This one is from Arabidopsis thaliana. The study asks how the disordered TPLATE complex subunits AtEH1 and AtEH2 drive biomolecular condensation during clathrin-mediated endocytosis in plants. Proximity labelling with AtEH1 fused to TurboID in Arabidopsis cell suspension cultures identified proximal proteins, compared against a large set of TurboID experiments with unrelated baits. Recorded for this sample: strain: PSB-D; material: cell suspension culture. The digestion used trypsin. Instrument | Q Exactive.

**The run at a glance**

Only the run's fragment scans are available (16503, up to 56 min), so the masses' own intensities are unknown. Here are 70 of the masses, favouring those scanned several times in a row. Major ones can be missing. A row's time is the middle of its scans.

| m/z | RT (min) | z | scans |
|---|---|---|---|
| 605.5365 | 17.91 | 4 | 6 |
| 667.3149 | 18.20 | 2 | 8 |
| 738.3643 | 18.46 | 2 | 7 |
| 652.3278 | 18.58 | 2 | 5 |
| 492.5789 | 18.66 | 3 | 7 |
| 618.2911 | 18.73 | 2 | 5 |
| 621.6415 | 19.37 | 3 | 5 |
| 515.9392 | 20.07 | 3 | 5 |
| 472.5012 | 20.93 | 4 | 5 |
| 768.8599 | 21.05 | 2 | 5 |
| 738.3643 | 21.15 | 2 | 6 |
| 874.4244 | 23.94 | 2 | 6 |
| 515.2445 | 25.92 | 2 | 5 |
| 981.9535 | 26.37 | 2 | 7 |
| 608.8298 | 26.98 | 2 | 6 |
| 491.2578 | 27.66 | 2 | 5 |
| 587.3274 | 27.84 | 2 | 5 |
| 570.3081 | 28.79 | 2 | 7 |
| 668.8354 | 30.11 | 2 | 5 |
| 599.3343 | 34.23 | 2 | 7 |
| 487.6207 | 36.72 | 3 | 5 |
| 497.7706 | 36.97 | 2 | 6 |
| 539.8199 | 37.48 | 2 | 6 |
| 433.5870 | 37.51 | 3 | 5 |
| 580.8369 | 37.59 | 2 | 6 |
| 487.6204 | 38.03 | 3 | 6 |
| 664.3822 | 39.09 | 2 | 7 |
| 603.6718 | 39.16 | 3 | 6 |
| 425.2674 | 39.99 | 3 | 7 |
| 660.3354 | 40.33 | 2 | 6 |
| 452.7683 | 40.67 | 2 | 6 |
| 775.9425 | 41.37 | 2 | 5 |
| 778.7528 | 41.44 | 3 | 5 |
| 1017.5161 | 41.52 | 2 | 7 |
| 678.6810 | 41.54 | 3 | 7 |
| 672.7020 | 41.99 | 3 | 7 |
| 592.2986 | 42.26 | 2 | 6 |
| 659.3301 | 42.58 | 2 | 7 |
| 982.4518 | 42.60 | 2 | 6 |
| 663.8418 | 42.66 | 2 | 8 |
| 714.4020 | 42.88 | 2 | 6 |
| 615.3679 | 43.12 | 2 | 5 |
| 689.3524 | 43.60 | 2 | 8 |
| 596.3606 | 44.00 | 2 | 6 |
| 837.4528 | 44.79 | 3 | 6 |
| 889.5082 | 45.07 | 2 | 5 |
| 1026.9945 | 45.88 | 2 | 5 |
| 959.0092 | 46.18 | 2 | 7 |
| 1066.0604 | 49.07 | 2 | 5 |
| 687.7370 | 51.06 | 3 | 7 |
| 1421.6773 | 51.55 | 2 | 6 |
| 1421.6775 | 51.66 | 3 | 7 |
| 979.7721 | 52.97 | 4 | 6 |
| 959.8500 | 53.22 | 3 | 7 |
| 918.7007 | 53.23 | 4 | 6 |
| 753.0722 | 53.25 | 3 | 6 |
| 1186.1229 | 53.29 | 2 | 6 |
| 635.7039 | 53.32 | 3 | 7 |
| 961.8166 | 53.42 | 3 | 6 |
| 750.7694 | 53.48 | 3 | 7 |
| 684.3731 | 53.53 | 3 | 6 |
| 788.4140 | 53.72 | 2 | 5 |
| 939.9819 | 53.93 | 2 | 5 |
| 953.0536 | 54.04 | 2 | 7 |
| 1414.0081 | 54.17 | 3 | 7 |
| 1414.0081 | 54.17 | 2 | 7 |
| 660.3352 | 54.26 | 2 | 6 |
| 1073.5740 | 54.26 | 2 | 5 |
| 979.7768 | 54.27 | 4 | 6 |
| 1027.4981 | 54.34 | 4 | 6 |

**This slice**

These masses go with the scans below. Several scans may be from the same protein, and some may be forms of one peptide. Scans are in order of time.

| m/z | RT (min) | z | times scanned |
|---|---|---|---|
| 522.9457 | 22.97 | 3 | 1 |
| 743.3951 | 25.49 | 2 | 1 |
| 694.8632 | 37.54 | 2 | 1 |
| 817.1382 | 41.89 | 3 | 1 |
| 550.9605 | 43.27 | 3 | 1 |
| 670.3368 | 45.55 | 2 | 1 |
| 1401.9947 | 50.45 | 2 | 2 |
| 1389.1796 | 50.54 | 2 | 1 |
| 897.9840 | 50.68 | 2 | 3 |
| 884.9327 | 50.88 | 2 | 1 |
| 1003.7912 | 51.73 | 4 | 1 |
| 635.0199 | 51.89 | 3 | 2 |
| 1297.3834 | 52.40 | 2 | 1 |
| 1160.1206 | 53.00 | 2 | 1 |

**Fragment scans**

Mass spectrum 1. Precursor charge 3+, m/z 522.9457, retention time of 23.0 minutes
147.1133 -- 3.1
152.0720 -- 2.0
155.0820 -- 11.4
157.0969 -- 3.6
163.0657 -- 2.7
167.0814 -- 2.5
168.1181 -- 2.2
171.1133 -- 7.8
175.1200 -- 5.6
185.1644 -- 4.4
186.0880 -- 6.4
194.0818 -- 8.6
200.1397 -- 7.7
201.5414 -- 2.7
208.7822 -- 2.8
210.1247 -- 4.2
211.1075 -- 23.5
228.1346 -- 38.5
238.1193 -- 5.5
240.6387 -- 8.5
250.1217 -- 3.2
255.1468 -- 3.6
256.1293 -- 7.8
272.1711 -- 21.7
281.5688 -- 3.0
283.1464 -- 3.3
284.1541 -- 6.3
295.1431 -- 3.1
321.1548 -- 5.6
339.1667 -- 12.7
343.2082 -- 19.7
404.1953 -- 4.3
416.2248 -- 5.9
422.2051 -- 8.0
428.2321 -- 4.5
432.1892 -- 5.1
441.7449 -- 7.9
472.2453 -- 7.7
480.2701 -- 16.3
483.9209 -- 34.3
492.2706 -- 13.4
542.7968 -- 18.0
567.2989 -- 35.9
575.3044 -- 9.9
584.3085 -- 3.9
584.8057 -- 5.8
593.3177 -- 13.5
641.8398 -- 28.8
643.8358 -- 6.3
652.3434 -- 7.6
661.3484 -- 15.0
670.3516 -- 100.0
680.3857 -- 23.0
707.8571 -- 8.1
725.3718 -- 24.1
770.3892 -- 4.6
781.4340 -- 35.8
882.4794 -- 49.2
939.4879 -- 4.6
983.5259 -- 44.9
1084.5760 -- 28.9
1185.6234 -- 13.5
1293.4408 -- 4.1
Fragment assignments: y1 +R 175.1200; y2 +P 272.1711; y3 +A 343.2082; y4 +H 480.2701; y4^2 240.6387; y5 +S 567.2989; y5^2 284.1541; y6 +I 680.3857; y7 +T 781.4340; y8 +T 882.4794; y8^2 441.7449; y9 +T 983.5259; y9^2 492.2706; y10 +T 1084.5760; y10^2 542.7968; y11 +T 1185.6234; y11^2 593.3177; y12^2 +P 641.8398; y12^3 428.2321; y13^2 +G 670.3516; b2 +VQ 228.1346; b6 584.3085; y2-NH3 255.1468; y11-NH3^2 584.8057; y13-H2O^2 661.3484; y14-H2O^2 725.3718; b2-H2O 210.1247; b2-NH3 211.1075; a2 200.1397; int. GP 155.0820; int. QG 186.0880; int. GPT-H2O 238.1193; int. GPT 256.1293
Candidates:
- VQGPTTTTTISHAPR: firm, 99%
Protein: Ethylene-responsive transcription factor ERF113 (ERF113, Q9LYU3)

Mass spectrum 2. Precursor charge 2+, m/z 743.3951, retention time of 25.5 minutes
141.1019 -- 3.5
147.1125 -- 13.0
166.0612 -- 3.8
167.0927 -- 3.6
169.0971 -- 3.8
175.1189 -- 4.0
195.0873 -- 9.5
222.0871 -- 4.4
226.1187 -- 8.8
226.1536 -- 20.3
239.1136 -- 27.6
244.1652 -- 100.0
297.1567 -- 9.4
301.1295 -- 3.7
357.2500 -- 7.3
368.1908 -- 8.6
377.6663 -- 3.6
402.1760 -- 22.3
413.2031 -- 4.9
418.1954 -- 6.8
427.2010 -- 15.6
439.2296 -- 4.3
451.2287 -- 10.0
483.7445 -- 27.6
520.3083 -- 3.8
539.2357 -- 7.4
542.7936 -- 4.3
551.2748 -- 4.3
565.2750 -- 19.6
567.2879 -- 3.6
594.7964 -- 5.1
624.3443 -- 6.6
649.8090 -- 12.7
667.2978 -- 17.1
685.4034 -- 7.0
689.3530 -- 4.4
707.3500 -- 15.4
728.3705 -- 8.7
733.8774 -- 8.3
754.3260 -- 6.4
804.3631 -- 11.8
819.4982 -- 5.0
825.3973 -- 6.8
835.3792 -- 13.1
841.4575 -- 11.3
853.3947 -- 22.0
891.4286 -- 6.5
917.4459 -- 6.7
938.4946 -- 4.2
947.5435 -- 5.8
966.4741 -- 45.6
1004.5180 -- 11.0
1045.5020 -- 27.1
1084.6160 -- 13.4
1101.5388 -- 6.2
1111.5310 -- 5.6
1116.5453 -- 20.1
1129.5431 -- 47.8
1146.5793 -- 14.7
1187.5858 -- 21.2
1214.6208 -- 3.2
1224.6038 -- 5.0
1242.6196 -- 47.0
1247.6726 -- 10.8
Fragment assignments: y1 +K 147.1125; y2 +P 244.1652; y3 +I 357.2500; y4 +Y 520.3083; y7 +SVI 819.4982; y9 +HQ 1084.6160; y10 +Y 1247.6726; y10^2 624.3443; b2 +TH 239.1136; b3 +Y 402.1760; b4 +H 539.2357; b5 +Q 667.2978; b6 +S 754.3260; b6^2 377.6663; b7 +V 853.3947; b7^2 427.2010; b8 +I 966.4741; b8^2 483.7445; b9 +Y 1129.5431; b9^2 565.2750; b10 +I 1242.6196; y2-H2O 226.1536; b7-H2O 835.3792; b7-H2O^2 418.1954; b9-H2O 1111.5310; b10-H2O 1224.6038; a7 825.3973; int. HY 301.1295
Candidates:
- THYHQSVIYIPK: firm, 99%
Protein: Aspartate aminotransferase, cytoplasmic isozyme 1 (ASP2, P46645)

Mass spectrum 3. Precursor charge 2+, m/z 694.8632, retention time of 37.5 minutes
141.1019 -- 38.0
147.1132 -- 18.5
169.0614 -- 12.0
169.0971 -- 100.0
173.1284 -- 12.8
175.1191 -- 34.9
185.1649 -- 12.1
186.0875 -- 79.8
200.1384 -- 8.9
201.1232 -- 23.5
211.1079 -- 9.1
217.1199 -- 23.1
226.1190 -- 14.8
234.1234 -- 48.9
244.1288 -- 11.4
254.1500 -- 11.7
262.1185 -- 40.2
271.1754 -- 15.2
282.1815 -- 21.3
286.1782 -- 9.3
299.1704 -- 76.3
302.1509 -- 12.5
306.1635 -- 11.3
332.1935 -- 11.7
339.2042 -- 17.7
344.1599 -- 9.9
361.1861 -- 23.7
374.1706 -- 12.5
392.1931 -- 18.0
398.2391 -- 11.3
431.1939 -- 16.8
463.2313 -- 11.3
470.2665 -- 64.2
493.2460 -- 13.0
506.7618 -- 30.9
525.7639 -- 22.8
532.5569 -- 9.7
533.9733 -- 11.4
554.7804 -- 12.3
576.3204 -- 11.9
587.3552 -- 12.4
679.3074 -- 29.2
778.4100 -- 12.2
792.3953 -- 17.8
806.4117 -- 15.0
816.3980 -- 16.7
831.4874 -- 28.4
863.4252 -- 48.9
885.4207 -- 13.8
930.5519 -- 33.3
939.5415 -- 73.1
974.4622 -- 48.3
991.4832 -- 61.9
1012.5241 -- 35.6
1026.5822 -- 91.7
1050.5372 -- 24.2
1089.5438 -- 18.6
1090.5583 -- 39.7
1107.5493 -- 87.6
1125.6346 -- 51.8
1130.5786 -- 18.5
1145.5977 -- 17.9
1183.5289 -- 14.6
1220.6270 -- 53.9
Fragment assignments: y1 +K 147.1132; y4 +SMQ 493.2460; y6 +DA 679.3074; y7 +I 792.3953; y8 +A 863.4252; y9 +Q 991.4832; y10 +V 1090.5583; b2 +AN 186.0875; b3 +L 299.1704; b4 +V 398.2391; y9-NH3 974.4622; b2-NH3 169.0614; a3 271.1754
Candidates:
- ANLVQAIDASMQK: firm, 99%
Protein: hypothetical protein (AXX17_At1g07700, A0A178W5B6)

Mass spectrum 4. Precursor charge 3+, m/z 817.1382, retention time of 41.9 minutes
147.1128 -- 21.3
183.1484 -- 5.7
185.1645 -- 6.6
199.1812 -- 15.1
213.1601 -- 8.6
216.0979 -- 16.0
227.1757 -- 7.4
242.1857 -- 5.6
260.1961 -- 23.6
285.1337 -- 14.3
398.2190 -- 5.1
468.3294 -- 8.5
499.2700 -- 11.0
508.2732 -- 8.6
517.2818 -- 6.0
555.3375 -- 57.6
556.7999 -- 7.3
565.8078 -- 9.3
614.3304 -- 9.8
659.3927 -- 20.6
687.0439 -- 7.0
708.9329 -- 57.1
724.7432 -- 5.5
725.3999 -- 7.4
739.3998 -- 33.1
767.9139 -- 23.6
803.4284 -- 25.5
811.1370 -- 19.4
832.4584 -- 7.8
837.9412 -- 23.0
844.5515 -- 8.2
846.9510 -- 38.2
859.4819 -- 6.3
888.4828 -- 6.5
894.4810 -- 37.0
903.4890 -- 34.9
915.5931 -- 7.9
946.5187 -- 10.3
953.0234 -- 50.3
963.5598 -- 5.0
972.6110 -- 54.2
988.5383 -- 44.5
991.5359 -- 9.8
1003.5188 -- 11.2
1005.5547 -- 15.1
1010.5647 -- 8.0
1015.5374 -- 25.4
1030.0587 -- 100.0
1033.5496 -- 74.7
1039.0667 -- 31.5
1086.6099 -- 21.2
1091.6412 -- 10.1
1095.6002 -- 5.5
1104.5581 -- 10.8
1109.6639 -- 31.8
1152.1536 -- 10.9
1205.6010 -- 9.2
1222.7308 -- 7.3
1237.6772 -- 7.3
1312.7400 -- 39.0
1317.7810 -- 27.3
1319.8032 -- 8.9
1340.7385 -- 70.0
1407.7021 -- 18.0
Fragment assignments: y1 +K 147.1128; y2 +L 260.1961; y8 844.5515; y9 +A 915.5931; y10 +G 972.6110; y11 +H 1109.6639; y11^2 555.3375; y13 +PI 1319.8032; y14^2 +P 708.9329; y19^2 991.5359; b2 +LV 213.1601; b4 +VR 468.3294; b7 +PMY 859.4819; b8 +S 946.5187; b9 +S 1033.5496; b9^2 517.2818; b10^2 +P 565.8078; b11^2 +P 614.3304; b12 +I 1340.7385; b13^2 +H 739.3998; b14^2 +G 767.9139; b15^2 +A 803.4284; b16^2 +S 846.9510; b17^2 +I 903.4890; b18^2 +V 953.0234; b19^2 +A 988.5383; b20^2 +T 1039.0667; b21^2 +I 1095.6002; b22^2 +L 1152.1536; y2-H2O 242.1857; b9-H2O 1015.5374; b9-H2O^2 508.2732; b10-H2O^2 556.7999; b16-H2O^2 837.9412; b17-H2O^2 894.4810; b20-H2O^2 1030.0587; b21-H2O^2 1086.6099; a2 185.1645; a9 1005.5547; a12 1312.7400; precursor-H2O^3 811.1370; int. IL-CO 199.1812; int. GAS 216.0979; int. IL 227.1757
Candidates:
- LVVRPMYSSPPIHGASIVATILK: firm, 99%
Protein: Aspartate aminotransferase, cytoplasmic isozyme 1 (ASP2, P46645)

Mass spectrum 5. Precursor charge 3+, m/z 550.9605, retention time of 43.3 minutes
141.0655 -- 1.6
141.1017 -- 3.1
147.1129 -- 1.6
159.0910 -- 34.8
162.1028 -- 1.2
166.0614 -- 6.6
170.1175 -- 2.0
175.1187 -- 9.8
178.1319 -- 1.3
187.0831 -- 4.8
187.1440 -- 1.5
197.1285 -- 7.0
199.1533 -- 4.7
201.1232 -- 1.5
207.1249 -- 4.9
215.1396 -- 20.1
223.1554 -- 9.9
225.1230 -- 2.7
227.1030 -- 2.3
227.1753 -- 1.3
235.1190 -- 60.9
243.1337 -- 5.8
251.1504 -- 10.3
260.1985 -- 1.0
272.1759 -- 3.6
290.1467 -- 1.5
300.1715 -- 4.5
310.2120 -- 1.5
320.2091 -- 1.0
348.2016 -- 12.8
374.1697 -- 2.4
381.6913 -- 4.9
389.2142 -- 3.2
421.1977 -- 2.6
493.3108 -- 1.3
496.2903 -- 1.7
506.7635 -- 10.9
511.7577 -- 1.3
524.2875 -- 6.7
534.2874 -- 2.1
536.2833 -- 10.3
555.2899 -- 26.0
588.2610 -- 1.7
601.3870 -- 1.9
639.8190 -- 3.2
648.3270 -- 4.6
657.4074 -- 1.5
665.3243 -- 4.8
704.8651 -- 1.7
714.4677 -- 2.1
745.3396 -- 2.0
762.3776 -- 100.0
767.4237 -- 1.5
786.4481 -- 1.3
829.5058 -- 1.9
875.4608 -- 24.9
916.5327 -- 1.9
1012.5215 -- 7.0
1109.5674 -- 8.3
Fragment assignments: y1 +R 175.1187; y2 +D 290.1467; y3 +V 389.2142; y4 +F 536.2833; y5 +E 665.3243; y6 +P 762.3776; y6^2 381.6913; y7 +I 875.4608; y8 +H 1012.5215; y8^2 506.7635; y9 +P 1109.5674; y9^2 555.2899; y10^2 +W 648.3270; y11^2 +L 704.8651; b2 +EL 243.1337; y10-NH3^2 639.8190; b2-H2O 225.1230; b4-H2O 524.2875; a2 215.1396; int. PH-CO 207.1249; int. HI-CO 223.1554; int. PE 227.1030; int. LL 227.1753; int. PH 235.1190; int. HI 251.1504; int. LW-CO 272.1759; int. LW 300.1715; int. PHI 348.2016; int. PEF 374.1697; int. WPH 421.1977; W immonium 159.0910
Candidates:
- ELLWPHIPEFVDR: firm, 99%
Protein: Probable sucrose-phosphate synthase 2 (SPS2, Q9FY54)

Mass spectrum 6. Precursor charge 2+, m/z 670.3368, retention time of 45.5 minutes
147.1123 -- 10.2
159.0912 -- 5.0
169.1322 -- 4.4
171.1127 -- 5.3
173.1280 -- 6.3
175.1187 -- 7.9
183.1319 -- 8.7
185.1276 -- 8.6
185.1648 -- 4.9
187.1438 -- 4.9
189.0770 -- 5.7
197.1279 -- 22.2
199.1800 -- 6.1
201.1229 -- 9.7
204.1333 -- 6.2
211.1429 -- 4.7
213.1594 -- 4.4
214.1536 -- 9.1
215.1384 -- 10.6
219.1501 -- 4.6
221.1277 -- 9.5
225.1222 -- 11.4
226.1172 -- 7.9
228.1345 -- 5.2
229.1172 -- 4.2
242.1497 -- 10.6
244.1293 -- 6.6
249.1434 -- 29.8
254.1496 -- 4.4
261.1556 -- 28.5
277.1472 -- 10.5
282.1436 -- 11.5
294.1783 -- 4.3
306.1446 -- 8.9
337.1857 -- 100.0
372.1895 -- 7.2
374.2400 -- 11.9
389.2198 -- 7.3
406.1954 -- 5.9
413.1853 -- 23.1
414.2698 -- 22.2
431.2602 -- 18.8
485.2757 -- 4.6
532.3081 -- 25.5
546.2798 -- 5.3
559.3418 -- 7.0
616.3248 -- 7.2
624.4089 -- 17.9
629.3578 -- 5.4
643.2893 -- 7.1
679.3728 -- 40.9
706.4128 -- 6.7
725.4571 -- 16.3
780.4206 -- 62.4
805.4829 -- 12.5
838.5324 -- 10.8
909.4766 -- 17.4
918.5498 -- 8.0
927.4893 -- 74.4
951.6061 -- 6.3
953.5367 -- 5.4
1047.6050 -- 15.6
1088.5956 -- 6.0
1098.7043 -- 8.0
Fragment assignments: y1 +K 147.1123; y2 +N 261.1556; y3 +L 374.2400; y4 +G 431.2602; y5 +T 532.3081; y6 +F 679.3728; y7 +T 780.4206; y8 +F 927.4893; b2 +[Gln->pyro-Glu]-QI 225.1222; b3 +G 282.1436; b4 +M 413.1853; y2-NH3 244.1293; y8-H2O 909.4766; b6-H2O 643.2893; a2 197.1279; a3 254.1496; int. IG 171.1127; int. LN 228.1345; int. FTG 306.1446
Candidates:
- [Gln->pyro-Glu]-QIGMFTFTGLNK: firm, 99%
Protein: Aspartate aminotransferase, cytoplasmic isozyme 1 (ASP2, P46645)
Looks chimeric with: QLFLLTPLPLGK (2+), giving y2 204.1333; b2 242.1497; b3 389.2198; y4 414.2698; y6 624.4089; y7 725.4571; y8 838.5324

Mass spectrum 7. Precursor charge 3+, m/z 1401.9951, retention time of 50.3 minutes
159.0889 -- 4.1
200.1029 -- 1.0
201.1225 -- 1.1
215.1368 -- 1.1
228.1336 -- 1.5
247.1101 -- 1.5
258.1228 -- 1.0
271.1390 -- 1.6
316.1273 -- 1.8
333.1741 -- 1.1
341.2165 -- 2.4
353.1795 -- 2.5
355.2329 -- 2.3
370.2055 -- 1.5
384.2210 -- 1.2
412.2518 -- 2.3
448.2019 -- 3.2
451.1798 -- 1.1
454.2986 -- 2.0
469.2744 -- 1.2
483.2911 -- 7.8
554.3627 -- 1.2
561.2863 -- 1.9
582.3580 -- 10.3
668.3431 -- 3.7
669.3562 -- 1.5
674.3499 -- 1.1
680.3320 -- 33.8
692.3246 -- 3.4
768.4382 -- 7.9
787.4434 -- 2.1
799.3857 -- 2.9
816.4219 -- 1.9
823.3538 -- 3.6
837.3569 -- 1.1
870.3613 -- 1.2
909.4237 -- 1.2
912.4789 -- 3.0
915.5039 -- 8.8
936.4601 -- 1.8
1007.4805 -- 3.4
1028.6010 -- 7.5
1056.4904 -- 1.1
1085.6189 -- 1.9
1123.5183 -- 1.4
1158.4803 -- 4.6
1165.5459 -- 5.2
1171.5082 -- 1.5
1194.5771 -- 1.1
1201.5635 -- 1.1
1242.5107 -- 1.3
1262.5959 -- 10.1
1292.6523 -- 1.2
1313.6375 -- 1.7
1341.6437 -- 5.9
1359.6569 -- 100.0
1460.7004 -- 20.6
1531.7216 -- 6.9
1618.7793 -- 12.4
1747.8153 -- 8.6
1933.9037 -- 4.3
Fragment assignments: -
Candidates: no reliable match
Some peaks fit a peptide that may have been co-isolated: LVQAAVWFLGENANYAASEYAWESATPPGTALMMLDADK (3+), giving y3 333.1741; b3 341.2165; y4 448.2019; b5 483.2911; y5 561.2863; b6 582.3580; y6 692.3246; b7 768.4382; b8 915.5039; b10 1085.6189; y13 1359.6569; y16 1618.7793; y17 1747.8153; y18 1933.9037

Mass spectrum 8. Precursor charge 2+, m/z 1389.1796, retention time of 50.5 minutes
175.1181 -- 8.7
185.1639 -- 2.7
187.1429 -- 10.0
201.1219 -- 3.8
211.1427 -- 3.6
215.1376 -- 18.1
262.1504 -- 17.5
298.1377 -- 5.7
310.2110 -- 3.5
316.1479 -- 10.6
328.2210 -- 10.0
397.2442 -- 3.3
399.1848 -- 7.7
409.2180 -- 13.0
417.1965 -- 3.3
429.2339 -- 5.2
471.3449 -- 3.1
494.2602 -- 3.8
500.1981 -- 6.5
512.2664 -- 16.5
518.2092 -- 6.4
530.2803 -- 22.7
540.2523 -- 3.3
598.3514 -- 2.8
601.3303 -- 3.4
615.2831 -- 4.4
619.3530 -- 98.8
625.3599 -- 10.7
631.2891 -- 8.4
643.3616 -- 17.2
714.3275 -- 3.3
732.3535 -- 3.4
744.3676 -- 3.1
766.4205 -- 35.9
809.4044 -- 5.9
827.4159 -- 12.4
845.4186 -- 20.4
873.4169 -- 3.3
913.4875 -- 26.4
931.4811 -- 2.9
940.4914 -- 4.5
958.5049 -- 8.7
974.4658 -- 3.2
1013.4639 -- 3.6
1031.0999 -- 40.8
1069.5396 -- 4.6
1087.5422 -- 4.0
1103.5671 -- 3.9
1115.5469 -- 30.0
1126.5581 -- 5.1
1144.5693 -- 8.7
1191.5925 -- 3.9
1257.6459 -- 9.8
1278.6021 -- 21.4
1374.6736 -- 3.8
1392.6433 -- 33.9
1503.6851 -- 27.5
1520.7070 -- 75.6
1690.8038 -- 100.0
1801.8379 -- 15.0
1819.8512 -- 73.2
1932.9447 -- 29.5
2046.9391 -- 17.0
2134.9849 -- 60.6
Fragment assignments: y1 +R 175.1181; y2 +S 262.1504; y3 +F 409.2180; y5 +PL 619.3530; y6 +F 766.4205; y7 +F 913.4875; y9 +SD 1115.5469; y10 +Y 1278.6021; y11 +N 1392.6433; y12 +Q 1520.7070; y14 +GI 1690.8038; y15 +E 1819.8512; y16 +I 1932.9447; y18 +SD 2134.9849; b2 +TL 215.1376; b3 +I 328.2210; b5 +SD 530.2803; b6 +I 643.3616; b8 +SD 845.4186; b9 +I 958.5049; b10 +E 1087.5422; b11 +G 1144.5693; b12 +I 1257.6459; y12-NH3 1503.6851; y15-H2O 1801.8379; b3-H2O 310.2110; b4-H2O 397.2442; b5-H2O 512.2664; b6-H2O 625.3599; b8-H2O 827.4159; b9-H2O 940.4914; b10-H2O 1069.5396; b11-H2O 1126.5581; a2 187.1429; int. IS 201.1219; int. PL 211.1427; int. ISD-H2O 298.1377; int. ISD 316.1479; int. LISD 429.2339
Candidates:
- TLISDISDIEGIQNYSDFFPLFSR: firm, 99%
Protein: Cytochrome P450, family 706, subfamily A, polypeptide 1 (CYP706A1, F4JLY4)

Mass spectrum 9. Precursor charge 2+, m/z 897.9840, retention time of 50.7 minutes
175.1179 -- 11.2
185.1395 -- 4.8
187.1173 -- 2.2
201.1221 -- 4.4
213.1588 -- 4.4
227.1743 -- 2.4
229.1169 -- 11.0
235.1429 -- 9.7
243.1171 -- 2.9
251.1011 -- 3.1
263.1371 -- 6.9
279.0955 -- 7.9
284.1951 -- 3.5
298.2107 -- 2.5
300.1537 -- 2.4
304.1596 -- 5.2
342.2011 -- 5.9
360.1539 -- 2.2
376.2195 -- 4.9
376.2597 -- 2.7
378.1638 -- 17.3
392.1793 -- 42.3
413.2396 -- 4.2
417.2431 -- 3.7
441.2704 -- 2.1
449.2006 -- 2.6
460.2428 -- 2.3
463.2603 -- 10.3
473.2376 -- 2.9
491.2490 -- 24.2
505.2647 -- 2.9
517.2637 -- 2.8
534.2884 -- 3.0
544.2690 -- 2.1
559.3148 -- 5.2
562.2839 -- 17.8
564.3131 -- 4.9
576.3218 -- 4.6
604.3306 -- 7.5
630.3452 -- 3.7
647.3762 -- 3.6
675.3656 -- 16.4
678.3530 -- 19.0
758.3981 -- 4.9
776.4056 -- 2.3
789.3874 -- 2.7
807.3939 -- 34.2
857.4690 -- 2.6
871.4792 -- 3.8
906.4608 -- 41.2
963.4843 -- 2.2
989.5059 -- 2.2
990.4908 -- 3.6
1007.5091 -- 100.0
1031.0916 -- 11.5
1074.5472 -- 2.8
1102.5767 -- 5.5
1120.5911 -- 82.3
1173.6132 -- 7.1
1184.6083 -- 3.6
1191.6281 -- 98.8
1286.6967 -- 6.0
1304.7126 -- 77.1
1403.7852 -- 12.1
Fragment assignments: y1 +R 175.1179; y2 +E 304.1596; y3 +L 417.2431; y4 +F 564.3131; y5 +N 678.3530; y6 +E 807.3939; y7 +V 906.4608; y8 +T 1007.5091; y9 +L 1120.5911; y10 +A 1191.6281; y11 +L 1304.7126; y12 +V 1403.7852; b2 +LD 229.1169; b3 +Y 392.1793; b4 +V 491.2490; b5 +L 604.3306; b6 +A 675.3656; y6-H2O 789.3874; y8-H2O 989.5059; y8-NH3 990.4908; y9-H2O 1102.5767; y10-H2O 1173.6132; y11-H2O 1286.6967; b4-H2O 473.2376; b8-H2O 871.4792; a2 201.1221; a6 647.3762; int. VL 213.1588; int. YV-CO 235.1429; int. DY-CO 251.1011; int. YV 263.1371; int. DY 279.0955; int. VLA 284.1951; int. LAL 298.2107; int. YVL 376.2195; int. DYV 378.1638
Candidates:
- LDYVLALTVENFLER: firm, 99%
Protein: Small ribosomal subunit protein uS4z (RPS9B, Q9LXG1) (or a close relative)

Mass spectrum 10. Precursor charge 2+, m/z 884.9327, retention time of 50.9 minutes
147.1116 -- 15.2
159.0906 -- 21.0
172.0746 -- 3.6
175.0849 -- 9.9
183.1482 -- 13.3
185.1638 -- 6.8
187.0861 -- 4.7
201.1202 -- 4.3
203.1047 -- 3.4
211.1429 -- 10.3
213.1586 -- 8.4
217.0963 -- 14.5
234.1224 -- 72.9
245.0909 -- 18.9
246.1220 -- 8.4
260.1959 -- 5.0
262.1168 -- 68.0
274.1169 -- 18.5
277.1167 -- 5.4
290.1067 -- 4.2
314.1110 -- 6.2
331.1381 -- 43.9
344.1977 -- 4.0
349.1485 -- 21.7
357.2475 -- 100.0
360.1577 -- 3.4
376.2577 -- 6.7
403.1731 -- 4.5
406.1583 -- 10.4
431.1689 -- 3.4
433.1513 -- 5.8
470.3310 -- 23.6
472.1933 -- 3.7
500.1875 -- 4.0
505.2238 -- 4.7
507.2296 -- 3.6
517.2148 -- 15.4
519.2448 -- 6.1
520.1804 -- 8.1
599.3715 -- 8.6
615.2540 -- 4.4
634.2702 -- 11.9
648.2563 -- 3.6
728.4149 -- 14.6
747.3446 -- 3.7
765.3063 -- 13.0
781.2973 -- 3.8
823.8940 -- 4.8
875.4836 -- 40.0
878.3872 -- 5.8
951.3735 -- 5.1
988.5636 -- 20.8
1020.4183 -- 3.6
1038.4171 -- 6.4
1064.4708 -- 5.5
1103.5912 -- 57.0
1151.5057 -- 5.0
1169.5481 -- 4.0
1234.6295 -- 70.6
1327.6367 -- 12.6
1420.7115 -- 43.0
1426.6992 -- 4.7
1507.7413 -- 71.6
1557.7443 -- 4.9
Fragment assignments: y1 +K 147.1116; y2 +I 260.1959; y3 +P 357.2475; y4 +I 470.3310; y5 +E 599.3715; y6 +E 728.4149; y7 +F 875.4836; y8 +I 988.5636; y9 +D 1103.5912; y10 +M 1234.6295; y11 +W 1420.7115; y12 +S 1507.7413; b2 +NF 262.1168; b3 +S 349.1485; b6 +WMD 781.2973; b2-NH3 245.0909; b3-H2O 331.1381; b4-H2O 517.2148; b5-H2O 648.2563; a2 234.1224; int. IP-CO 183.1482; int. IP 211.1429; int. SW-CO 246.1220; int. SW 274.1169; int. FE 277.1167; int. MDI 360.1577; int. FEE 406.1583; int. WMD 433.1513; int. DIFE 505.2238; int. IFEE 519.2448; int. SWMD 520.1804; W immonium 159.0906
Candidates:
- NFSWMDIFEEIPIK: firm, 99%
Protein: Eukaryotic translation initiation factor 3 subunit H (TIF3H1, Q9C5Z2)

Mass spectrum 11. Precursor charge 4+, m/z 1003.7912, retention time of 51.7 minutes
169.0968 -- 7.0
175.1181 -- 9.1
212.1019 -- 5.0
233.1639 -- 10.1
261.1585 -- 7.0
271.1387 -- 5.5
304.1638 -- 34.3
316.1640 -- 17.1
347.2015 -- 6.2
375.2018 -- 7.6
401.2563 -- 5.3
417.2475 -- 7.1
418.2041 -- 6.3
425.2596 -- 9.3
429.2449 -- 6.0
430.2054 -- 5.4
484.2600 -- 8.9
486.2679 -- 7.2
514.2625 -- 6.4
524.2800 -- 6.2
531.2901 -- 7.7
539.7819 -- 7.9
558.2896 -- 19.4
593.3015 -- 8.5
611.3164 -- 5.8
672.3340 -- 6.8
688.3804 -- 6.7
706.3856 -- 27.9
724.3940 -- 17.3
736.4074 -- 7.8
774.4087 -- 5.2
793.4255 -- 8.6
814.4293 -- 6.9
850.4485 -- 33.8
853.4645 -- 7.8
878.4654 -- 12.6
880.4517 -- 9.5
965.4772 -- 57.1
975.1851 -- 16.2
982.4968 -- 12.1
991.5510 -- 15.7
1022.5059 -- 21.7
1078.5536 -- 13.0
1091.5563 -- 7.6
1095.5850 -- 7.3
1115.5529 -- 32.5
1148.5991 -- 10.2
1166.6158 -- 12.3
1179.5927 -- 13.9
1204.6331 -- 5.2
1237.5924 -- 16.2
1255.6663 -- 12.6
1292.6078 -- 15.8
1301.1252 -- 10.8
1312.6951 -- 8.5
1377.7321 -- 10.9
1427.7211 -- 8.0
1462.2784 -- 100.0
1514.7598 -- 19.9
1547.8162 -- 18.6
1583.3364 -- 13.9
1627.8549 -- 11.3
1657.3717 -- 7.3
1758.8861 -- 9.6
Fragment assignments: y1 +R 175.1181; y3 +IH 425.2596; y6 +PVD 736.4074; y7 +G 793.4255; y8 +G 850.4485; y9 +N[Deamidated] 965.4772; y10 +I 1078.5536; y10^2 539.7819; y14^3 484.2600; y15 +P 1547.8162; y15^2 774.4087; y23^2 1148.5991; y25^2 +TL 1255.6663; y32^2 1657.3717; b3 +GVF 304.1638; b4 +I 417.2475; b5 +N 531.2901; b5-NH3 514.2625; b6-NH3 611.3164; int. GGP 212.1019; int. PAF 316.1640; int. FIN 375.2018; int. PAFI 429.2449; int. NPAF 430.2054; int. PAFIE 558.2896
Candidates:
- GVFINPAFIEPFGLTLIEAGAHGLPTVATIN[Deamidated]GGPVDIHR: good, 90%
Protein: Probable sucrose-phosphate synthase 2 (SPS2, Q9FY54)

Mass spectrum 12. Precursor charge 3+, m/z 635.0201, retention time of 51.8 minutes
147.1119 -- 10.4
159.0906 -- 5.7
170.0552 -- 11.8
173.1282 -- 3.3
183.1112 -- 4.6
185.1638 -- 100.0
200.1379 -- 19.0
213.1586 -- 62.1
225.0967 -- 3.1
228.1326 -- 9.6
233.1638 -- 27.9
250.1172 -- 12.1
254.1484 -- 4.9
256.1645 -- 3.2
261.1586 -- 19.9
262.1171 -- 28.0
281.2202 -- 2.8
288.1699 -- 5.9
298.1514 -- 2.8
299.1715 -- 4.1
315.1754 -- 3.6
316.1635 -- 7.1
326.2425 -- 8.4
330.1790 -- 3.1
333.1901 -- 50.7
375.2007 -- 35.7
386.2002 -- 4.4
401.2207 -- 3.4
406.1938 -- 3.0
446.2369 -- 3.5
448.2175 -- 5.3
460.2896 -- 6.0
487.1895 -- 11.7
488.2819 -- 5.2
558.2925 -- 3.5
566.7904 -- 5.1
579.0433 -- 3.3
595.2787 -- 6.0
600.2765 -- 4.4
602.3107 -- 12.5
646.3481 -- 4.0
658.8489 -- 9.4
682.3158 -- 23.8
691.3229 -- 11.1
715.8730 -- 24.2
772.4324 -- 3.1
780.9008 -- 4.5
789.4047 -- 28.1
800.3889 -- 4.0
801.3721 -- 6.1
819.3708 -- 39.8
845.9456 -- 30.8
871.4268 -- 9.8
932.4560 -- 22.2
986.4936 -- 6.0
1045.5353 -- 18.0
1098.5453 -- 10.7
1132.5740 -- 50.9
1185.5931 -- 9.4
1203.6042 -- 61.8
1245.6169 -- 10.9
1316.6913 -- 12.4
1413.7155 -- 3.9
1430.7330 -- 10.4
Fragment assignments: y1 +K 147.1119; y2 +W 333.1901; y3 +D 448.2175; y4 +F 595.2787; y5 +S 682.3158; y6 +H 819.3708; y7 +L 932.4560; y8 +L 1045.5353; y9 +S 1132.5740; y9^2 566.7904; y10 +A 1203.6042; y10^2 602.3107; y11 +I 1316.6913; y11^2 658.8489; y12 +N 1430.7330; y12^2 715.8730; y13^2 +F 789.4047; y14^2 +L 845.9456; b2 +LV 213.1586; b3 +L 326.2425; y2-NH3 316.1635; y10-H2O 1185.5931; y12-NH3 1413.7155; a2 185.1638; int. NI-CO 200.1379; int. HS 225.0967; int. NI 228.1326; int. LF-CO 233.1638; int. LF 261.1586; int. FN 262.1171; int. NIA 299.1715; int. LFN 375.2007; int. NIAS 386.2002; int. FNIA 446.2369; int. HSFD 487.1895; int. LFNI 488.2819; W immonium 159.0906
Candidates:
- LVLFNIASLLHSFDWK: firm, 99%
Protein: Cytochrome P450, family 706, subfamily A, polypeptide 1 (CYP706A1, F4JLY4)

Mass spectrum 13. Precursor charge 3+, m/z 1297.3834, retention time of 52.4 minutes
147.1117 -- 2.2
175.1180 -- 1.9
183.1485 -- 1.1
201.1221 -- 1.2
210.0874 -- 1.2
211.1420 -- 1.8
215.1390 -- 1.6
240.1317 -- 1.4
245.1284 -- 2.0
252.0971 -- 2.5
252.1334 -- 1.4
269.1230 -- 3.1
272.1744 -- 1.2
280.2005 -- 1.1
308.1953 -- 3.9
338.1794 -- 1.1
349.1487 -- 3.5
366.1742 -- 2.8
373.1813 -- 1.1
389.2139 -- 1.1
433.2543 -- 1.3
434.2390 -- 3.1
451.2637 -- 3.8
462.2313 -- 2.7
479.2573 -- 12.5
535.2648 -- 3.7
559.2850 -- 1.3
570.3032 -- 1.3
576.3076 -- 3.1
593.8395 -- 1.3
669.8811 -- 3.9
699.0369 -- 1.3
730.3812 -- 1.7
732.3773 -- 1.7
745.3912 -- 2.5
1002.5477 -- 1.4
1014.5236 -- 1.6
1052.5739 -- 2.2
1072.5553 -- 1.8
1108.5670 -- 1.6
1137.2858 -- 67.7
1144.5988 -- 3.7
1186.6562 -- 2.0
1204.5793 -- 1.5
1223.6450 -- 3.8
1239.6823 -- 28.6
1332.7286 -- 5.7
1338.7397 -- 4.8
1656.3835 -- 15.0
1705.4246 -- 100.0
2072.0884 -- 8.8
Fragment assignments: y1 +K 147.1117; y10 1186.6562; y18 2072.0884; y31^2 1705.4246; y34^3 +PPL 1239.6823; b3 +NGP 269.1230; b4 +P 366.1742; b5 +L 479.2573; b6 +P 576.3076; b8 +PG 730.3812; b12 1223.6450; b3-NH3 252.0971; b4-NH3 349.1487; b5-NH3 462.2313; b6-NH3 559.2850; a4 338.1794; a5 451.2637; int. PL-CO 183.1485; int. PL 211.1420; int. LT 215.1390; int. PF 245.1284; int. GPP 252.1334; int. PPL 308.1953; int. PPGPW 535.2648
Candidates:
- NGPPLPPGPWPLPIVGNLPFLNSDVLHTQFQALTLK isolated at M+2: good, 90%
Protein: Cytochrome P450, family 706, subfamily A, polypeptide 1 (CYP706A1, F4JLY4)

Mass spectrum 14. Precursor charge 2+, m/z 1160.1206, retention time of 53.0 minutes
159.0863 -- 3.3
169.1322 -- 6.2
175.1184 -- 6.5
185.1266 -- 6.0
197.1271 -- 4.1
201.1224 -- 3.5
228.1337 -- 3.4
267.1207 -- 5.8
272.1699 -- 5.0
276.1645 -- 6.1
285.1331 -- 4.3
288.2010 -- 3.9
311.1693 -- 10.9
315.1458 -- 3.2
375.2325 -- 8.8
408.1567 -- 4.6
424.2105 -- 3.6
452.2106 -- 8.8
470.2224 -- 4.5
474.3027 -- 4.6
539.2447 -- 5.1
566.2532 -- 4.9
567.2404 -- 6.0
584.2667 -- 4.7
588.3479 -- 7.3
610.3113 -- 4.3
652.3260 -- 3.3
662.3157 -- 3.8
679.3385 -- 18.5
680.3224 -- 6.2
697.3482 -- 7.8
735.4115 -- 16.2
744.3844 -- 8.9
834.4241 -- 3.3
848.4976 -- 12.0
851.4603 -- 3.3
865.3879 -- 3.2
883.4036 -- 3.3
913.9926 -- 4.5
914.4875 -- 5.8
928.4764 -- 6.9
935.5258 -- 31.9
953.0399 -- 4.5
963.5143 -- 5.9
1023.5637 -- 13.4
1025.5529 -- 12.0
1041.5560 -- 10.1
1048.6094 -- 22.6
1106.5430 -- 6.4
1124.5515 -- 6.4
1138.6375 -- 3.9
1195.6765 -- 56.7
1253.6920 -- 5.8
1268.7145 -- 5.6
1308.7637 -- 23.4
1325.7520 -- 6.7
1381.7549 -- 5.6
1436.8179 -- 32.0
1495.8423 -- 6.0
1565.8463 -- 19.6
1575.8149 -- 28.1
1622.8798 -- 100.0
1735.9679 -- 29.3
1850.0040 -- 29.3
Fragment assignments: y1 +R 175.1184; y2 +T 276.1645; y3 +V 375.2325; y4 +V 474.3027; y5 +N 588.3479; y6 +F 735.4115; y7 +I 848.4976; y8 +S 935.5258; y9 +L 1048.6094; y10 +F 1195.6765; y11 +I 1308.7637; y12 +Q 1436.8179; y13 +E 1565.8463; y14 +G 1622.8798; y15 +L 1735.9679; y16 +N 1850.0040; y18^2 +PV 1023.5637; b5 470.2224; b6 +N 584.2667; b7 +L 697.3482; b9 +GE 883.4036; b11 +QI 1124.5515; b5-H2O 452.2106; b6-H2O 566.2532; b6-NH3 567.2404; b7-H2O 679.3385; b7-NH3 680.3224; b11-H2O 1106.5430; int. PV-CO 169.1322; int. PV 197.1271; int. LS 201.1224; int. NL 228.1337; int. PVN 311.1693
Candidates:
- EGSPVNLGEQIFLSIFNVVTR: firm, 99%
Protein: Cytochrome P450, family 706, subfamily A, polypeptide 1 (CYP706A1, F4JLY4)

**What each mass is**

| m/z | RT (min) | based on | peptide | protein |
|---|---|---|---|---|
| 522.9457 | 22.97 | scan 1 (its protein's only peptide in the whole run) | VQGPTTTTTISHAPR | ERF113 (rests on one peptide) |
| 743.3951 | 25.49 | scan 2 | THYHQSVIYIPK | ASP2 |
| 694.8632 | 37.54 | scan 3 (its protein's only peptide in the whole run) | ANLVQAIDASMQK | hypothetical protein (A0A178W5B6) (rests on one peptide) |
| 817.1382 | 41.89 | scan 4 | LVVRPMYSSPPIHGASIVATILK | ASP2 |
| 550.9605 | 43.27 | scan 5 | ELLWPHIPEFVDR | SPS2 |
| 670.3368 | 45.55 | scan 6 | [Gln->pyro-Glu]-QIGMFTFTGLNK | ASP2 |
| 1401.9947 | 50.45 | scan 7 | unknown | - |
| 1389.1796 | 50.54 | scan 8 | TLISDISDIEGIQNYSDFFPLFSR | CYP706A1 |
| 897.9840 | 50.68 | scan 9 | LDYVLALTVENFLER | RPS9B (or a close relative) |
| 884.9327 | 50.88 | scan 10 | NFSWMDIFEEIPIK | TIF3H1 |
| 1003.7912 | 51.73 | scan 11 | GVFINPAFIEPFGLTLIEAGAHGLPTVATIN[Deamidated]GGPVDIHR | SPS2 |
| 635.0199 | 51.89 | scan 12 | LVLFNIASLLHSFDWK | CYP706A1 |
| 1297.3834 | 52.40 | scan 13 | NGPPLPPGPWPLPIVGNLPFLNSDVLHTQFQALTLK isolated at M+2 | CYP706A1 |
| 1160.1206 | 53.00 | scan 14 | EGSPVNLGEQIFLSIFNVVTR | CYP706A1 |

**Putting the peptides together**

- Scans 2, 4 and 6: 3 peptides of Aspartate aminotransferase, cytoplasmic isozyme 1 (ASP2, P46645). These scans cover residues 120-131, 282-304 and 349-360 of its 405 residues.
- Scans 5 and 11: 2 peptides of Probable sucrose-phosphate synthase 2 (SPS2, Q9FY54). These scans cover residues 279-291 and 572-610 of its 1047 residues.
- Scans 8, 12, 13 and 14: 4 peptides of Cytochrome P450, family 706, subfamily A, polypeptide 1 (CYP706A1, F4JLY4). These scans cover residues 80-115, 218-238, 259-282 and 503-518 of its 557 residues.